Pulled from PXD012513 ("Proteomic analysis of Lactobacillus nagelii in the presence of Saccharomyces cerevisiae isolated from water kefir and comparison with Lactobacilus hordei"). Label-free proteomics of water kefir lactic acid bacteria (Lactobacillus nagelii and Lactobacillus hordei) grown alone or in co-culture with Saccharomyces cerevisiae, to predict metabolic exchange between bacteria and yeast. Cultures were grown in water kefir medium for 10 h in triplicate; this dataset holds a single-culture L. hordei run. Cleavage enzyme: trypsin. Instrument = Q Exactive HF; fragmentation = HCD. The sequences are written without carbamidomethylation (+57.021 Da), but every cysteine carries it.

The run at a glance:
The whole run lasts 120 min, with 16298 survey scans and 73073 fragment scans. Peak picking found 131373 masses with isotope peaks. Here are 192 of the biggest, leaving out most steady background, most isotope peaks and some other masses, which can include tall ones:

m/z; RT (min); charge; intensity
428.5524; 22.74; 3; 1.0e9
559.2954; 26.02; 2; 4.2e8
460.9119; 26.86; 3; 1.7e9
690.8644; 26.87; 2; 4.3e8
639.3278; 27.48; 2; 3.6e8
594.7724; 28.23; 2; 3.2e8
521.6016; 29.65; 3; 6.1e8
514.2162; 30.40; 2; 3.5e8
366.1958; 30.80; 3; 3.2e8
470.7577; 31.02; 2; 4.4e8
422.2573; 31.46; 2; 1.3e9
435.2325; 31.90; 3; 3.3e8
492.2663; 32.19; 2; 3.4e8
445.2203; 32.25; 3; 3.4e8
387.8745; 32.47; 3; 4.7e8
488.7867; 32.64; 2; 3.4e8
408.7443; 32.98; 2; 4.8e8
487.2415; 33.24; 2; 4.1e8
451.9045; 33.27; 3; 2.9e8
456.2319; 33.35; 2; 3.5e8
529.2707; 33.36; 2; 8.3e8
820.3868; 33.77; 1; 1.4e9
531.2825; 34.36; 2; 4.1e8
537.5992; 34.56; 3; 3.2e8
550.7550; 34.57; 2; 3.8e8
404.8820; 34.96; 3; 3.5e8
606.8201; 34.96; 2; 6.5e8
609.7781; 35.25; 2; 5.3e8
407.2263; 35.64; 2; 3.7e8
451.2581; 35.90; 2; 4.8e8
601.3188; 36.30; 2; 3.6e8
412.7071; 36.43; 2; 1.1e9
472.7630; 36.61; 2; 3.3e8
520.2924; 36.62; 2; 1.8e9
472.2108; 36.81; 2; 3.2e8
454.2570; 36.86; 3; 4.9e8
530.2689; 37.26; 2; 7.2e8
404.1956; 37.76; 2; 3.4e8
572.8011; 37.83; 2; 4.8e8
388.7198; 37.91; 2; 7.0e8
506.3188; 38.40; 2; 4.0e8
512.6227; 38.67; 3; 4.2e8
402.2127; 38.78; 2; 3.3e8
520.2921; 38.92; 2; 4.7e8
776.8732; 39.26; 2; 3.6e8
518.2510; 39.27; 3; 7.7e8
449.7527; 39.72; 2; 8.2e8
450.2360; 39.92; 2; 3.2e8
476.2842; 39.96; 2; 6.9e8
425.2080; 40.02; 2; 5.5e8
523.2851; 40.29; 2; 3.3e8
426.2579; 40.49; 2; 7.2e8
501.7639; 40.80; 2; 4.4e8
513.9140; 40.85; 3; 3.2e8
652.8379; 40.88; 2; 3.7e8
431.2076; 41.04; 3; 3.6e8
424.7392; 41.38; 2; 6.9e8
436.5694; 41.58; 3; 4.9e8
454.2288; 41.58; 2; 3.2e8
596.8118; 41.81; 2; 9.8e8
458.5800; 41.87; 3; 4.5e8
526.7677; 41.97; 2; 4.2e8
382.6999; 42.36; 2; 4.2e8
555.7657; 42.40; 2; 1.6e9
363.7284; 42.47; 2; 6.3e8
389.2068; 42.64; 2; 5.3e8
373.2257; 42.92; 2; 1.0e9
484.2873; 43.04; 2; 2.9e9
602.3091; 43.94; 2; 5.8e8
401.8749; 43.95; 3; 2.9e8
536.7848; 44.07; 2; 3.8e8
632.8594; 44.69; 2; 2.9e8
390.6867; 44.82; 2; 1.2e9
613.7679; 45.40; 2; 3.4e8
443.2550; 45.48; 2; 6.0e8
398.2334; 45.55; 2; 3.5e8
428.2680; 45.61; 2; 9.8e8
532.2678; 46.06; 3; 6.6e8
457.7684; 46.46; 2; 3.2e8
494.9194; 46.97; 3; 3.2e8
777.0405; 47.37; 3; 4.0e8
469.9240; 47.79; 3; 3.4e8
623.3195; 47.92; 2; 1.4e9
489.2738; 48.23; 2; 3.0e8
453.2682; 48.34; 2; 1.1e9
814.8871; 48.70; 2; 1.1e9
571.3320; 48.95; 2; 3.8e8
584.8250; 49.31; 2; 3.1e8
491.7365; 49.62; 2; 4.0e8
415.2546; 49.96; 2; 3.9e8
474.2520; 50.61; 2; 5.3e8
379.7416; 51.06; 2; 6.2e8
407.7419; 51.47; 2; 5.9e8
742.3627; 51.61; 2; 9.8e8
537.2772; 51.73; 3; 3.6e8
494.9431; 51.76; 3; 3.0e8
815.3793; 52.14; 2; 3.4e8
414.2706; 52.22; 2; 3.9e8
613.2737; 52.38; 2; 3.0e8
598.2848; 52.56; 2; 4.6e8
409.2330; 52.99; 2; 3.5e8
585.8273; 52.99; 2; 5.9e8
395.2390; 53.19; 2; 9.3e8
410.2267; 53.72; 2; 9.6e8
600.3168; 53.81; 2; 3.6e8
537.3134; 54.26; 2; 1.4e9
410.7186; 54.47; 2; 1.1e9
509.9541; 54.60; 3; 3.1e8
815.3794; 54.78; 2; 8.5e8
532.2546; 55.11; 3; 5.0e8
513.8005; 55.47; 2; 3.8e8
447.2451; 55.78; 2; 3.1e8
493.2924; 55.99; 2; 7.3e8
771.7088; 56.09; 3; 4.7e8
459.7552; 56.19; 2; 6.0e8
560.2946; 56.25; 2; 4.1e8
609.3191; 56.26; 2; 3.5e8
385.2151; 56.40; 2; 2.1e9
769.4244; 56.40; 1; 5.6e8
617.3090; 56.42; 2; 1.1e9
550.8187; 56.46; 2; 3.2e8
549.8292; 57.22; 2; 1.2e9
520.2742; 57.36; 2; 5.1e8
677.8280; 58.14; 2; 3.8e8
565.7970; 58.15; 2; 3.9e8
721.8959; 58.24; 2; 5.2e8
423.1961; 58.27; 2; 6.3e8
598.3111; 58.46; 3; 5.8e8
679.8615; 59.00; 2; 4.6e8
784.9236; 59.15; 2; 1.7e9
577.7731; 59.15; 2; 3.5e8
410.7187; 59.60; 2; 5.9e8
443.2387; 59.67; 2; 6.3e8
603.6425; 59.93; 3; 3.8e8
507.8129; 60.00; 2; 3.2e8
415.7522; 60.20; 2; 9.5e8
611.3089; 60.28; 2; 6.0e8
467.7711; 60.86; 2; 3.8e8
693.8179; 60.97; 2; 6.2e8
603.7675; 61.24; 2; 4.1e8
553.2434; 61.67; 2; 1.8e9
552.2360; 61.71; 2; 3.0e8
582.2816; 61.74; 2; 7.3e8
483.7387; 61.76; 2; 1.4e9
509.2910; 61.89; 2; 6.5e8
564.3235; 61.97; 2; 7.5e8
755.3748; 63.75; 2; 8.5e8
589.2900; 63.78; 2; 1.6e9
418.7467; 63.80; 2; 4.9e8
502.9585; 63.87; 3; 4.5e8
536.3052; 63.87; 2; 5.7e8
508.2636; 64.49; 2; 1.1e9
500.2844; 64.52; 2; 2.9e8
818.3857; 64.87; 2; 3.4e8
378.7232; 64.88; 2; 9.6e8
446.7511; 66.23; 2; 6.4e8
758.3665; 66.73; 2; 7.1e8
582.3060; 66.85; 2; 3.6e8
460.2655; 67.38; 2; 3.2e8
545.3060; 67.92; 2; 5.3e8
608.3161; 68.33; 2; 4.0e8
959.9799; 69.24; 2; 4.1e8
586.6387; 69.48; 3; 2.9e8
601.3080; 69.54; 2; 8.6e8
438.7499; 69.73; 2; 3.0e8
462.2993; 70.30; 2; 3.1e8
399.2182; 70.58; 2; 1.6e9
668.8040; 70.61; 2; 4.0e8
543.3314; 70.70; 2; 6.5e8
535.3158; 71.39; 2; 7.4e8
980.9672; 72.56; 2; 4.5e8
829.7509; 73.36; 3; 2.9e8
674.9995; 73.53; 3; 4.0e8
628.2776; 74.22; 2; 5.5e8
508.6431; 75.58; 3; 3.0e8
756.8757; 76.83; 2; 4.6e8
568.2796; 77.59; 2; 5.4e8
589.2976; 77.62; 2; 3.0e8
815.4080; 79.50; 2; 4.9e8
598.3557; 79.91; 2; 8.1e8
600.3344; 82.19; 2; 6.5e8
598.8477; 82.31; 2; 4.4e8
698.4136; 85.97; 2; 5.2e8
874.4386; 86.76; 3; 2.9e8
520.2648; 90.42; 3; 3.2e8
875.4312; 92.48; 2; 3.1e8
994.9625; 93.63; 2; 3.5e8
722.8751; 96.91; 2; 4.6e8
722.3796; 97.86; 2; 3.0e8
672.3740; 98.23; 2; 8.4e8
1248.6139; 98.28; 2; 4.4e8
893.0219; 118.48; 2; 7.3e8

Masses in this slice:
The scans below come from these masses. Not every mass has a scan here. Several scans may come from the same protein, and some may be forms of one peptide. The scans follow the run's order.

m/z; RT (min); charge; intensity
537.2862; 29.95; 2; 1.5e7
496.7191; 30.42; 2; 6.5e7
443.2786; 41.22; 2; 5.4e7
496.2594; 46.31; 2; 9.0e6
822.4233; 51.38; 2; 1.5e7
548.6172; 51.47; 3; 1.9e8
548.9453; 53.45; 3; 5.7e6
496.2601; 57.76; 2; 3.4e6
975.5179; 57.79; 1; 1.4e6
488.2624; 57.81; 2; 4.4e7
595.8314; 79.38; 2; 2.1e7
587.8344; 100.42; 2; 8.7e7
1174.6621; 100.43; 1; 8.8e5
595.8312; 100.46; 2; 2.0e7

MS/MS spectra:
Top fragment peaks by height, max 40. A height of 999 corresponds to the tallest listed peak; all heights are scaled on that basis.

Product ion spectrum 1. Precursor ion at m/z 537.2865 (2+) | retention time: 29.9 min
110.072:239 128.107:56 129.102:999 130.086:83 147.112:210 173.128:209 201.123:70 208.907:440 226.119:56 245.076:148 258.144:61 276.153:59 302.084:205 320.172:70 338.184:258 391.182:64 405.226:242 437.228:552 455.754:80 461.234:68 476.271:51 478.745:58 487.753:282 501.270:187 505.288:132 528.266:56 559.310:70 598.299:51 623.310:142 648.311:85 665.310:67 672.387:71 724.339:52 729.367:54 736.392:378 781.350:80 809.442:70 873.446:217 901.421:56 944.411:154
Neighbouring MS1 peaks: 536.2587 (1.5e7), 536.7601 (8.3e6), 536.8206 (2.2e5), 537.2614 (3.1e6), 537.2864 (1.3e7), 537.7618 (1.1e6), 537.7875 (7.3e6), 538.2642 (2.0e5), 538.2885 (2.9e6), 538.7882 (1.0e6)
Peptide candidates:
  VTHLM[+15.9949]VTEK (confidence 0.99)
Marked peaks:
110.072 239 imm H
128.107 56 none
129.102 999 y1-18
130.086 83 y1-17
147.112 210 y1
173.128 209 a2
201.123 70 b2
208.907 440 none
226.119 56 none
245.076 148 none
258.144 61 y2-18
276.153 59 y2
302.084 205 none
320.172 70 b3-18
338.184 258 b3
391.182 64 none
405.226 242 y7-64^2
437.228 552 y7^2
455.754 80 y8-64^2
461.234 68 none
476.271 51 y4
478.745 58 y8-18^2
487.753 282 y8^2
501.270 187 none
505.288 132 prec-64^2
528.266 56 none
559.310 70 y5-64
598.299 51 b5
623.310 142 y5
648.311 85 none
665.310 67 none
672.387 71 y6-64
724.339 52 none
729.367 54 none
736.392 378 y6
781.350 80 none
809.442 70 none
873.446 217 y7
901.421 56 none
944.411 154 none

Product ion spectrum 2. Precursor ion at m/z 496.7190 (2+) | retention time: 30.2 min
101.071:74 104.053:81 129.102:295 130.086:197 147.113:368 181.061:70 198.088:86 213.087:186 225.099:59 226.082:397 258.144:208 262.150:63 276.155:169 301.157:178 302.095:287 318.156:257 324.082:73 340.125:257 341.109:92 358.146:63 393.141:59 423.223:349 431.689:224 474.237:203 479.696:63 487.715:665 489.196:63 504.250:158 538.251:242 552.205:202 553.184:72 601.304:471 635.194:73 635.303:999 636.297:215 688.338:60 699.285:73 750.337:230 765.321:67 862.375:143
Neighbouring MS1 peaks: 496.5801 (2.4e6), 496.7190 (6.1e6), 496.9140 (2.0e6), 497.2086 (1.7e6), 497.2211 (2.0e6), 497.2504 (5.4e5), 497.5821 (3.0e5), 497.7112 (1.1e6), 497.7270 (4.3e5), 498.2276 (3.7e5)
Peptide candidates:
  QNDPDFEK (confidence 0.99)
Marked peaks:
101.071 74 a1
104.053 81 none
129.102 295 y1-18
130.086 197 y1-17
147.113 368 y1
181.061 70 none
198.088 86 none
213.087 186 int(DP)
225.099 59 b2-18
226.082 397 b2-17
258.144 208 y2-18
262.150 63 none
276.155 169 y2
301.157 178 none
302.095 287 none
318.156 257 y5^2
324.082 73 none
340.125 257 b3-18
341.109 92 b3-17
358.146 63 none
393.141 59 none
423.223 349 y3
431.689 224 none
474.237 203 none
479.696 63 none
487.715 665 prec-18^2
489.196 63 int(PDFE)
504.250 158 none
538.251 242 y4
552.205 202 b5-18
553.184 72 b5-17
601.304 471 none
635.194 73 none
635.303 999 y5
636.297 215 none
688.338 60 none
699.285 73 none
750.337 230 y6
765.321 67 none
862.375 143 none
Further peaks fit a co-eluting peptide: KMVDPASASPNSQR (3+), giving 474.237 = b4, 504.250 = y4, 601.304 = y5, 688.338 = y6

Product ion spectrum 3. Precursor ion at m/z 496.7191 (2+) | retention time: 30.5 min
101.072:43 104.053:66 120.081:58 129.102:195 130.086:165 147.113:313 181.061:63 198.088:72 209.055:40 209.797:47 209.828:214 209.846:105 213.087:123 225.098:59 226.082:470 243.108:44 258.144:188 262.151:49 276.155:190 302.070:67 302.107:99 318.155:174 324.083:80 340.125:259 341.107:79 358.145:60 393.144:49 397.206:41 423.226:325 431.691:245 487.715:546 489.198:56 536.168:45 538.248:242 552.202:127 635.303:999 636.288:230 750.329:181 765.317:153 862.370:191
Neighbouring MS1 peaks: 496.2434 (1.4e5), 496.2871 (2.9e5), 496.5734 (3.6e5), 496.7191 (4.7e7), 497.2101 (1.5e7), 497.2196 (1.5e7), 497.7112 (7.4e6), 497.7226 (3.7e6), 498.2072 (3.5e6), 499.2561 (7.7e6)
Same precursor as scan 2 and at about the same time. Recurring here: that scan's y1, y2, y3, y4, y5, y5^2 and y6.
Peptide candidates:
  QNDPDFEK (confidence 0.99)
Marked peaks:
101.072 43 a1
104.053 66 none
120.081 58 imm F
129.102 195 y1-18
130.086 165 y1-17
147.113 313 y1
181.061 63 none
198.088 72 none
209.055 40 none
209.797 47 none
209.828 214 none
209.846 105 none
213.087 123 int(DP)
225.098 59 b2-18
226.082 470 b2-17
243.108 44 b2
258.144 188 y2-18
262.151 49 none
276.155 190 y2
302.070 67 none
302.107 99 none
318.155 174 y5^2
324.083 80 none
340.125 259 b3-18
341.107 79 b3-17
358.145 60 none
393.144 49 none
397.206 41 none
423.226 325 y3
431.691 245 none
487.715 546 prec-18^2
489.198 56 int(PDFE)
536.168 45 none
538.248 242 y4
552.202 127 b5-18
635.303 999 y5
636.288 230 none
750.329 181 y6
765.317 153 none
862.370 191 none

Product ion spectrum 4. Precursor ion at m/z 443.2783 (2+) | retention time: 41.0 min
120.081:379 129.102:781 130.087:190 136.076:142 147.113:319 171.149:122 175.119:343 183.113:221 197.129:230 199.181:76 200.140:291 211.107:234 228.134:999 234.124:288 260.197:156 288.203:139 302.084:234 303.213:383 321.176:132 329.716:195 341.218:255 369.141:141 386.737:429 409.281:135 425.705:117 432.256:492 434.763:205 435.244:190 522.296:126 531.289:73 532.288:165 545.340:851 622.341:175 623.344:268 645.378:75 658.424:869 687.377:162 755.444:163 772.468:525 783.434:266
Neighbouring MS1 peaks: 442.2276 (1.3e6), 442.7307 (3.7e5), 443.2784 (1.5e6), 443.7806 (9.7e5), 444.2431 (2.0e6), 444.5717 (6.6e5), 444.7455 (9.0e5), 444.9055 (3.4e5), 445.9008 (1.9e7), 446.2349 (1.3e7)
Peptide candidates:
  LNLIEKR (confidence 0.99)
Marked peaks:
120.081 379 none
129.102 781 none
130.087 190 none
136.076 142 none
147.113 319 none
171.149 122 none
175.119 343 y1
183.113 221 none
197.129 230 none
199.181 76 none
200.140 291 a2
211.107 234 b2-17
228.134 999 b2
234.124 288 none
260.197 156 none
288.203 139 none
302.084 234 none
303.213 383 y2
321.176 132 none
329.716 195 y5^2
341.218 255 b3
369.141 141 none
386.737 429 y6^2
409.281 135 none
425.705 117 none
432.256 492 y3
434.763 205 prec-17^2
435.244 190 none
522.296 126 none
531.289 73 none
532.288 165 none
545.340 851 y4
622.341 175 none
623.344 268 none
645.378 75 none
658.424 869 y5
687.377 162 none
755.444 163 y6-17
772.468 525 y6
783.434 266 none

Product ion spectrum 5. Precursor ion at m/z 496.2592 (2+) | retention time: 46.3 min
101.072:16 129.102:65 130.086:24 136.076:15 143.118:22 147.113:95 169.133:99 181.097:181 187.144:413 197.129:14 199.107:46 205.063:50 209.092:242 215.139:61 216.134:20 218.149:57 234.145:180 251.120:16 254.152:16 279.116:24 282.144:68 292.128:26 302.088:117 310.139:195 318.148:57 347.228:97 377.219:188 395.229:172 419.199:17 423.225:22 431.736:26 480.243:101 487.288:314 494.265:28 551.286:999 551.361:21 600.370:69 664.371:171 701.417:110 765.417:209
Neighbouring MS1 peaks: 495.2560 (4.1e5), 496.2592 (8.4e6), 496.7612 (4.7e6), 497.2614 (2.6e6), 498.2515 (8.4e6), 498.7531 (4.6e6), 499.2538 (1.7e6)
Peptide candidates:
  EPTIGM[+15.9949]ISK (confidence 0.99)
Marked peaks:
101.072 16 none
129.102 65 y1-18
130.086 24 y1-17
136.076 15 none
143.118 22 none
147.113 95 y1
169.133 99 none
181.097 181 none
187.144 413 int(TI-28)
197.129 14 int(TI-18)
199.107 46 a2
205.063 50 int(GM[+15.9949])
209.092 242 b2-18
215.139 61 int(TI)
216.134 20 y2-18
218.149 57 none
234.145 180 y2
251.120 16 none
254.152 16 none
279.116 24 none
282.144 68 none
292.128 26 none
302.088 117 none
310.139 195 b3-18
318.148 57 int(IGM[+15.9949])
347.228 97 y3
377.219 188 none
395.229 172 none
419.199 17 int(TIGM[+15.9949])
423.225 22 b4-18
431.736 26 y8^2
480.243 101 b5-18
487.288 314 y5-64
494.265 28 y4
551.286 999 y5
551.361 21 none
600.370 69 y6-64
664.371 171 y6
701.417 110 y7-64
765.417 209 y7

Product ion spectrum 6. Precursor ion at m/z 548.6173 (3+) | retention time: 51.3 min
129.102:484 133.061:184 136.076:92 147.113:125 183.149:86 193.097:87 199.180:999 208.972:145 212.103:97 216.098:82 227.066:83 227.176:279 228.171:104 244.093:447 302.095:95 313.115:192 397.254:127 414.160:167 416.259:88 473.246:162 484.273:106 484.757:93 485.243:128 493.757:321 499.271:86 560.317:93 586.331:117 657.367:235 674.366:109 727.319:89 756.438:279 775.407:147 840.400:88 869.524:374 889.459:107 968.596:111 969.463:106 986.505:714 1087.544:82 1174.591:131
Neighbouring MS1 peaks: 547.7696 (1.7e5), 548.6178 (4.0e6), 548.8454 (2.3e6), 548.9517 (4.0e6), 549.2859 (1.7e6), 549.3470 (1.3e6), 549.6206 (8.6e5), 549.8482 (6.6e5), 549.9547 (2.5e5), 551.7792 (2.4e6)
Peptide candidates:
  LLDQSTPNTNYHIK (confidence 0.99)
Marked peaks:
129.102 484 y1-18
133.061 184 none
136.076 92 imm Y
147.113 125 y1
183.149 86 none
193.097 87 none
199.180 999 a2
208.972 145 none
212.103 97 int(PN)
216.098 82 int(QS)
227.066 83 none
227.176 279 b2
228.171 104 none
244.093 447 int(DQ)
302.095 95 none
313.115 192 none
397.254 127 y3
414.160 167 none
416.259 88 none
473.246 162 none
484.273 106 none
484.757 93 y8-18^2
485.243 128 y8-17^2
493.757 321 y8^2
499.271 86 none
560.317 93 y4
586.331 117 none
657.367 235 none
674.366 109 y5
727.319 89 int(PNTNYH)
756.438 279 none
775.407 147 y6
840.400 88 none
869.524 374 none
889.459 107 y7
968.596 111 none
969.463 106 y8-17
986.505 714 y8
1087.544 82 y9
1174.591 131 y10
Further peaks fit a co-eluting peptide: KVIVALPNSR (2+), giving 228.171 = b2, 473.246 = y4, 586.331 = y5, 657.367 = y6, 756.438 = y7, 869.524 = y8

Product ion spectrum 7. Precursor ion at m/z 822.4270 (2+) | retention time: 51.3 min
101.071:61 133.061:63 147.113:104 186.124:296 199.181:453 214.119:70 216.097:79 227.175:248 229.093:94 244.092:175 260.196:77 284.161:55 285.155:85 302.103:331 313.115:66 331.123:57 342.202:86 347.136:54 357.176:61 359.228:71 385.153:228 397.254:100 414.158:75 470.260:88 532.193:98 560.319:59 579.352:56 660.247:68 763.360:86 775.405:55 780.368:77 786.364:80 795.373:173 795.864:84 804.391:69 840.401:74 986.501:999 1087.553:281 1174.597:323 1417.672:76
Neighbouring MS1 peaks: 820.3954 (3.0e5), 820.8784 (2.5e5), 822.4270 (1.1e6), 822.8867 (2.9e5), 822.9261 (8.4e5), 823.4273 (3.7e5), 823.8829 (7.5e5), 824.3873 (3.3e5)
The same neutral mass as scan 6, at another charge and at about the same time. Shared peaks include that scan's b2, y1, y3, y4, y6, y8, y9 and y10.
Peptide candidates:
  LLDQSTPNTNYHIK (confidence 0.90)
Marked peaks:
101.071 61 imm Q
133.061 63 none
147.113 104 y1
186.124 296 none
199.181 453 a2
214.119 70 none
216.097 79 int(QS)
227.175 248 b2
229.093 94 none
244.092 175 int(DQ)
260.196 77 y2
284.161 55 none
285.155 85 none
302.103 331 none
313.115 66 int(DQS-18)
331.123 57 int(DQS)
342.202 86 b3
347.136 54 none
357.176 61 int(LDQ)
359.228 71 none
385.153 228 none
397.254 100 y3
414.158 75 none
470.260 88 b4
532.193 98 none
560.319 59 y4
579.352 56 none
660.247 68 none
763.360 86 none
775.405 55 y6
780.368 77 none
786.364 80 none
795.373 173 none
795.864 84 none
804.391 69 none
840.401 74 none
986.501 999 y8
1087.553 281 y9
1174.597 323 y10
1417.672 76 y12

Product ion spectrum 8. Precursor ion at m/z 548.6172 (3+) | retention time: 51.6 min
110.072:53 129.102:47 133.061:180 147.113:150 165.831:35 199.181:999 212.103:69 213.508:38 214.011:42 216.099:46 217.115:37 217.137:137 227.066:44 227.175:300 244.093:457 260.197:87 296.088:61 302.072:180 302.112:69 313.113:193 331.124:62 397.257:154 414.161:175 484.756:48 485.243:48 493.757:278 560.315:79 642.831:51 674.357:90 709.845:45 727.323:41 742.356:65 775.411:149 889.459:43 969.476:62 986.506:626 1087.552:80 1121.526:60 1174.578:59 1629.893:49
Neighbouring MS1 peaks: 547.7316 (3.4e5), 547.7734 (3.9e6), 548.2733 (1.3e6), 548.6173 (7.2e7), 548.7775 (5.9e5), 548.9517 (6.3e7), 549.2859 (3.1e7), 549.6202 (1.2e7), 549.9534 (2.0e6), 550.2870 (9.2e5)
Same precursor as scan 6 and at about the same time. The peaks in common include scan 6's y4, y5, y6, y7, y8, y8^2, y9 and y10.
Peptide candidates:
  LLDQSTPNTNYHIK (confidence 0.99)
Marked peaks:
110.072 53 imm H
129.102 47 y1-18
133.061 180 none
147.113 150 y1
165.831 35 none
199.181 999 a2
212.103 69 int(PN)
213.508 38 none
214.011 42 none
216.099 46 int(QS)
217.115 37 none
217.137 137 none
227.066 44 none
227.175 300 b2
244.093 457 int(DQ)
260.197 87 y2
296.088 61 none
302.072 180 none
302.112 69 none
313.113 193 int(DQS-18)
331.124 62 int(DQS)
397.257 154 y3
414.161 175 none
484.756 48 y8-18^2
485.243 48 y8-17^2
493.757 278 y8^2
560.315 79 y4
642.831 51 none
674.357 90 y5
709.845 45 none
727.323 41 none
742.356 65 none
775.411 149 y6
889.459 43 y7
969.476 62 y8-17
986.506 626 y8
1087.552 80 y9
1121.526 60 none
1174.578 59 y10
1629.893 49 none

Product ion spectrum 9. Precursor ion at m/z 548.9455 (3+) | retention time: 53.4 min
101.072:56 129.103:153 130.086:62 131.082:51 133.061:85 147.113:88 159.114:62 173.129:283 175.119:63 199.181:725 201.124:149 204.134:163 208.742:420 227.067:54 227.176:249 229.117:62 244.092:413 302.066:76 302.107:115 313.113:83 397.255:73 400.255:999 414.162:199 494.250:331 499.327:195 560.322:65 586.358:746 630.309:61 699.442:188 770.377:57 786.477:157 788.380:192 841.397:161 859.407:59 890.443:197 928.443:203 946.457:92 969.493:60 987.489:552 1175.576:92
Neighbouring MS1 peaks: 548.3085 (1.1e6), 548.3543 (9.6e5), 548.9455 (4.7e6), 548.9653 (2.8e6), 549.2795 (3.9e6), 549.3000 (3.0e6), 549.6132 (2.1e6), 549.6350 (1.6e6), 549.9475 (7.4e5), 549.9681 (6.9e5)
Relative to scan 7, this peptide measures about 0.98 Da heavier. Recurring here: that scan's b2, y1, y3 and y4. Shifted by that mass: that scan's y8 to 987.489, y10 to 1175.576.
Peptide candidates:
  LLDQSTPN[+0.9840]TNYHIK (confidence 0.55)
  LLDQSTPNTN[+0.9840]YHIK (confidence 0.40)
Marked peaks under the best match:
101.072 56 imm Q
129.103 153 y1-18
130.086 62 y1-17
131.082 51 none
133.061 85 none
147.113 88 y1
159.114 62 none
173.129 283 none
175.119 63 none
199.181 725 a2
201.124 149 none
204.134 163 none
208.742 420 none
227.067 54 none
227.176 249 b2
229.117 62 none
244.092 413 none
302.066 76 none
302.107 115 none
313.113 83 none
397.255 73 y3
400.255 999 none
414.162 199 none
494.250 331 y8^2
499.327 195 none
560.322 65 y4
586.358 746 none
630.309 61 none
699.442 188 none
770.377 57 none
786.477 157 none
788.380 192 none
841.397 161 none
859.407 59 none
890.443 197 y7
928.443 203 none
946.457 92 none
969.493 60 y8-18
987.489 552 y8
1175.576 92 y10

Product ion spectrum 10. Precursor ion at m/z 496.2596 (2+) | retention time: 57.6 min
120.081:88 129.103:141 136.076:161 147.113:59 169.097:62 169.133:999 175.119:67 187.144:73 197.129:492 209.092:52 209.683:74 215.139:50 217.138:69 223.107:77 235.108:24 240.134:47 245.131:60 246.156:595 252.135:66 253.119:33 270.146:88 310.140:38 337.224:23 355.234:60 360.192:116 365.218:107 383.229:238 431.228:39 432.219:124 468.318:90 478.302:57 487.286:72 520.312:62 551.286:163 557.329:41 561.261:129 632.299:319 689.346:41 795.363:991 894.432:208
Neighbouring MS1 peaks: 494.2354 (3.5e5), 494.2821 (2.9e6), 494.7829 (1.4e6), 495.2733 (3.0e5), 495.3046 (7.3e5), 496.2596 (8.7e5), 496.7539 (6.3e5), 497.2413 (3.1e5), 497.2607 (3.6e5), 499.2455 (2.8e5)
Peptide candidates:
  EPTIGM[+15.9949]ISK (confidence 0.90)
Marked peaks:
120.081 88 none
129.103 141 y1-18
136.076 161 none
147.113 59 y1
169.097 62 none
169.133 999 none
175.119 67 none
187.144 73 none
197.129 492 none
209.092 52 b2-18
209.683 74 none
215.139 50 none
217.138 69 none
223.107 77 none
235.108 24 none
240.134 47 none
245.131 60 none
246.156 595 none
252.135 66 none
253.119 33 none
270.146 88 none
310.140 38 b3-18
337.224 23 none
355.234 60 none
360.192 116 none
365.218 107 none
383.229 238 none
431.228 39 none
432.219 124 none
468.318 90 none
478.302 57 none
487.286 72 y5-64
520.312 62 none
551.286 163 y5
557.329 41 none
561.261 129 none
632.299 319 none
689.346 41 none
795.363 991 none
894.432 208 none

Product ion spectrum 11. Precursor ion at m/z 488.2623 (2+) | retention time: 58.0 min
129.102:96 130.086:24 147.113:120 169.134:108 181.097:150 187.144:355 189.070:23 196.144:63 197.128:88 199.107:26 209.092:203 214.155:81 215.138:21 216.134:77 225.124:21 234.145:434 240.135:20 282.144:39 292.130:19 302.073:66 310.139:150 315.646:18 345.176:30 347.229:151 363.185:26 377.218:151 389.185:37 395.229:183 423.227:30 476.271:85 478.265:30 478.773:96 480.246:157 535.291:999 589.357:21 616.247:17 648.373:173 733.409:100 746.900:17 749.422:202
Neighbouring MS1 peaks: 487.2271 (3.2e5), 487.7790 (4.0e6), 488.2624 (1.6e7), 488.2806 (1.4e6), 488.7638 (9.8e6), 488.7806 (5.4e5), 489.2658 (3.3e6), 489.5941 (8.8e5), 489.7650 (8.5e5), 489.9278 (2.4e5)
Compared with scan 5, this peptide measures about 15.99 Da lighter. Recurring here: scan 5's y1, y2 and y3. Moved by the same mass: scan 5's y4 to 478.265, y5 to 535.291, y6 to 648.373, y7 to 749.422.
Peptide candidates:
  EPTIGMISK (confidence 0.99)
Marked peaks:
129.102 96 y1-18
130.086 24 y1-17
147.113 120 y1
169.134 108 none
181.097 150 none
187.144 355 int(TI-28)
189.070 23 int(GM)
196.144 63 none
197.128 88 int(TI-18)
199.107 26 a2
209.092 203 b2-18
214.155 81 none
215.138 21 int(TI)
216.134 77 y2-18
225.124 21 none
234.145 434 y2
240.135 20 none
282.144 39 none
292.130 19 none
302.073 66 none
310.139 150 b3-18
315.646 18 none
345.176 30 none
347.229 151 y3
363.185 26 none
377.218 151 none
389.185 37 int(GMIS)
395.229 183 none
423.227 30 b4-18
476.271 85 none
478.265 30 y4
478.773 96 none
480.246 157 b5-18
535.291 999 y5
589.357 21 none
616.247 17 none
648.373 173 y6
733.409 100 none
746.900 17 none
749.422 202 y7

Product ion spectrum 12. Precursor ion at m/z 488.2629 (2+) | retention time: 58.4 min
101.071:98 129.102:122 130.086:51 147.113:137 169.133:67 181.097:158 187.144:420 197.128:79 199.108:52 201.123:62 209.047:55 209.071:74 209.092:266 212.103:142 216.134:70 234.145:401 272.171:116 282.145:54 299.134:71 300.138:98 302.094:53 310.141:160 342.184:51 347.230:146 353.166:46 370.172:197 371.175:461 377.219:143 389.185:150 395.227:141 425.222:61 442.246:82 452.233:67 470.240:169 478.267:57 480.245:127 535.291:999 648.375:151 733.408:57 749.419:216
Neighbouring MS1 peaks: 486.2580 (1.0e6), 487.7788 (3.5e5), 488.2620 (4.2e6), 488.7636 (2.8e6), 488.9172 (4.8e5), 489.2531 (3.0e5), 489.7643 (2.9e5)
The same precursor as scan 11 and at about the same time. Shared peaks include that scan's y1, y2, y3, y4, y5, y6 and y7.
Peptide candidates:
  EPTIGMISK (confidence 0.99)
Marked peaks:
101.071 98 none
129.102 122 y1-18
130.086 51 y1-17
147.113 137 y1
169.133 67 none
181.097 158 none
187.144 420 none
197.128 79 none
199.108 52 a2
201.123 62 int(IS)
209.047 55 none
209.071 74 none
209.092 266 b2-18
212.103 142 none
216.134 70 y2-18
234.145 401 y2
272.171 116 none
282.145 54 none
299.134 71 none
300.138 98 none
302.094 53 none
310.141 160 b3-18
342.184 51 none
347.230 146 y3
353.166 46 none
370.172 197 none
371.175 461 none
377.219 143 none
389.185 150 int(GMIS)
395.227 141 none
425.222 61 none
442.246 82 none
452.233 67 none
470.240 169 none
478.267 57 y4
480.245 127 b5-18
535.291 999 y5
648.375 151 y6
733.408 57 none
749.419 216 y7

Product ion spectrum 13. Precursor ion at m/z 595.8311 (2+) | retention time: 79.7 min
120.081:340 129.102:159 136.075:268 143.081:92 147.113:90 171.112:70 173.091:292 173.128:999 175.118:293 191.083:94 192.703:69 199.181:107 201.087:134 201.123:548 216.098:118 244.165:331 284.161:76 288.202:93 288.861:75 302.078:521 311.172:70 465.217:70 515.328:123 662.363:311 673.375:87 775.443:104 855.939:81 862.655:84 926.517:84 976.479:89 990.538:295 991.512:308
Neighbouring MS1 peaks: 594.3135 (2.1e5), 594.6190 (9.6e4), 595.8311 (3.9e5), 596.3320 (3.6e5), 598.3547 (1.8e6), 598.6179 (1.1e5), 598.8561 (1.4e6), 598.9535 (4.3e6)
Peptide candidates:
  SLTNLM[+15.9949]QVLR (confidence 0.99)
Marked peaks:
120.081 340 none
129.102 159 none
136.075 268 none
143.081 92 none
147.113 90 none
171.112 70 none
173.091 292 none
173.128 999 a2
175.118 293 y1
191.083 94 none
192.703 69 none
199.181 107 none
201.087 134 none
201.123 548 b2
216.098 118 int(TN)
244.165 331 none
284.161 76 b3-18
288.202 93 y2
288.861 75 none
302.078 521 none
311.172 70 none
465.217 70 none
515.328 123 y4
662.363 311 y5
673.375 87 none
775.443 104 y6
855.939 81 none
862.655 84 none
926.517 84 none
976.479 89 none
990.538 295 y8
991.512 308 none

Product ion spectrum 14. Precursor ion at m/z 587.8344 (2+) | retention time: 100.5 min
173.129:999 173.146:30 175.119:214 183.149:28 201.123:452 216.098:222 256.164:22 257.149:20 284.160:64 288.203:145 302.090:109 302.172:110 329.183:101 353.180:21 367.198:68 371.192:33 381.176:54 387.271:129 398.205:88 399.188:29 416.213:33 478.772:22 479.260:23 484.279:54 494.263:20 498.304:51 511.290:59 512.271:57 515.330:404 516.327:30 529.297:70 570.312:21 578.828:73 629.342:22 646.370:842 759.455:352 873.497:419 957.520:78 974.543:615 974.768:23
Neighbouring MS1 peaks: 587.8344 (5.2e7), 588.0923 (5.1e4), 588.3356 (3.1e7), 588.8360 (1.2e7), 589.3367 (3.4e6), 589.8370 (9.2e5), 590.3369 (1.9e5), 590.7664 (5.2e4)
Compared with scan 13, the neutral mass is about 15.99 Da lighter. Shared peaks include that scan's b2, y1, y2 and y4. Moved by the same mass: that scan's y5 to 646.370, y6 to 759.455, y8 to 974.543.
Peptide candidates:
  SLTNLMQVLR (confidence 0.99)
Marked peaks:
173.129 999 a2
173.146 30 none
175.119 214 y1
183.149 28 none
201.123 452 b2
216.098 222 int(TN)
256.164 22 none
257.149 20 none
284.160 64 b3-18
288.203 145 y2
302.090 109 none
302.172 110 b3
329.183 101 int(LTN)
353.180 21 none
367.198 68 none
371.192 33 none
381.176 54 none
387.271 129 y3
398.205 88 b4-18
399.188 29 b4-17
416.213 33 b4
478.772 22 y8-18^2
479.260 23 y8-17^2
484.279 54 none
494.263 20 none
498.304 51 y4-17
511.290 59 b5-18
512.271 57 b5-17
515.330 404 y4
516.327 30 none
529.297 70 b5
570.312 21 none
578.828 73 prec-18^2
629.342 22 y5-17
646.370 842 y5
759.455 352 y6
873.497 419 y7
957.520 78 y8-17
974.543 615 y8
974.768 23 none

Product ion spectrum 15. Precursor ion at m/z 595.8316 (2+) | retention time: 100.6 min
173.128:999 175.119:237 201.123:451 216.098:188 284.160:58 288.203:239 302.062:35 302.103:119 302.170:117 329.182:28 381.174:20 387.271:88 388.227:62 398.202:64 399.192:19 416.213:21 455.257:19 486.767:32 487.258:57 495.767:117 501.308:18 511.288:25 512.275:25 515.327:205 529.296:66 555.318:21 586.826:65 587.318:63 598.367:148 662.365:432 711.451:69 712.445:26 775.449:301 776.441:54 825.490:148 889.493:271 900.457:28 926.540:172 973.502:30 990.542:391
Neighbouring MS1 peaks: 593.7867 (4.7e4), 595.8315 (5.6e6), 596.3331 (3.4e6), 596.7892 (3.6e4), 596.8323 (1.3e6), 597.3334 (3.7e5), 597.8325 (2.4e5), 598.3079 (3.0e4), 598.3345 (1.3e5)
The same precursor as scan 13, but 21 min later. Recurring here: scan 13's b2, y1, y2, y4, y5, y6 and y8.
Peptide candidates:
  SLTNLM[+15.9949]QVLR (confidence 0.99)
Marked peaks:
173.128 999 a2
175.119 237 y1
201.123 451 b2
216.098 188 int(TN)
284.160 58 b3-18
288.203 239 y2
302.062 35 none
302.103 119 none
302.170 117 b3
329.182 28 int(LTN)
381.174 20 none
387.271 88 y3
388.227 62 y6^2
398.202 64 b4-18
399.192 19 b4-17
416.213 21 b4
455.257 19 none
486.767 32 y8-18^2
487.258 57 y8-17^2
495.767 117 y8^2
501.308 18 none
511.288 25 b5-18
512.275 25 b5-17
515.327 205 y4
529.296 66 b5
555.318 21 none
586.826 65 prec-18^2
587.318 63 prec-17^2
598.367 148 y5-64
662.365 432 y5
711.451 69 y6-64
712.445 26 none
775.449 301 y6
776.441 54 none
825.490 148 y7-64
889.493 271 y7
900.457 28 none
926.540 172 y8-64
973.502 30 none
990.542 391 y8

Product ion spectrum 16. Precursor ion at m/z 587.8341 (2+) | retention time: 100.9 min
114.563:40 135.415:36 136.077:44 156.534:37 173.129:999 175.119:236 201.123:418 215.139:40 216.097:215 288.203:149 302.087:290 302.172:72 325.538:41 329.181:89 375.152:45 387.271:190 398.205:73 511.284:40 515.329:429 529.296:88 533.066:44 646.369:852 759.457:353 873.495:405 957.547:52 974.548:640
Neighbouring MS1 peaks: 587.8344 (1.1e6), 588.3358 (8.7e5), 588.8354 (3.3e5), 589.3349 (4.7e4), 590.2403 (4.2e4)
Same precursor as scan 14 and at about the same time. Shared peaks include that scan's y1, y2, y3, y4, y5, y6, y7 and y8.
Peptide candidates:
  SLTNLMQVLR (confidence 0.99)
Marked peaks:
114.563 40 none
135.415 36 none
136.077 44 none
156.534 37 none
173.129 999 a2
175.119 236 y1
201.123 418 b2
215.139 40 int(LT)
216.097 215 int(TN)
288.203 149 y2
302.087 290 none
302.172 72 b3
325.538 41 none
329.181 89 int(LTN)
375.152 45 none
387.271 190 y3
398.205 73 b4-18
511.284 40 b5-18
515.329 429 y4
529.296 88 b5
533.066 44 none
646.369 852 y5
759.457 353 y6
873.495 405 y7
957.547 52 none
974.548 640 y8

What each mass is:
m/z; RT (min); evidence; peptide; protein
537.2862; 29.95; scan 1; VTHLM[+15.9949]VTEK; MarR family transcriptional regulator (A0A3S6QM88)
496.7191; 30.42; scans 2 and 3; QNDPDFEK; MarR family transcriptional regulator (A0A3S6QM88)
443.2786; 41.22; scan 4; LNLIEKR; MarR family transcriptional regulator (A0A3S6QM88)
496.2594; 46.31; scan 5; EPTIGM[+15.9949]ISK; MarR family transcriptional regulator (A0A3S6QM88)
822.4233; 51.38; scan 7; LLDQSTPNTNYHIK; MarR family transcriptional regulator (A0A3S6QM88)
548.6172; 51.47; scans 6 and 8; LLDQSTPNTNYHIK; MarR family transcriptional regulator (A0A3S6QM88)
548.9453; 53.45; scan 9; LLDQSTPN[+0.9840]TNYHIK (site uncertain); MarR family transcriptional regulator (A0A3S6QM88)
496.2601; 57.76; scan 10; EPTIGM[+15.9949]ISK; MarR family transcriptional regulator (A0A3S6QM88)
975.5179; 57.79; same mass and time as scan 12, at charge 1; EPTIGMISK; MarR family transcriptional regulator (A0A3S6QM88)
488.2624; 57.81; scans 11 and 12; EPTIGMISK; MarR family transcriptional regulator (A0A3S6QM88)
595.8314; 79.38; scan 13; SLTNLM[+15.9949]QVLR; MarR family transcriptional regulator (A0A3S6QM88)
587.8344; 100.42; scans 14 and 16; SLTNLMQVLR; MarR family transcriptional regulator (A0A3S6QM88)
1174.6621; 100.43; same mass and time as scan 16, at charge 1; SLTNLMQVLR; MarR family transcriptional regulator (A0A3S6QM88)
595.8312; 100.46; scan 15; SLTNLM[+15.9949]QVLR; MarR family transcriptional regulator (A0A3S6QM88)

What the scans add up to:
- Scans 1, 2, 3, 4, 5, 6, 7, 8, 9, 10, 11, 12, 13, 14, 15 and 16: 6 peptides of MarR family transcriptional regulator (BSQ49_01855, A0A3S6QM88, Liquorilactobacillus hordei). These scans cover residues 7-16, 22-29, 46-68, 73-79 and 87-95 of its 145 residues.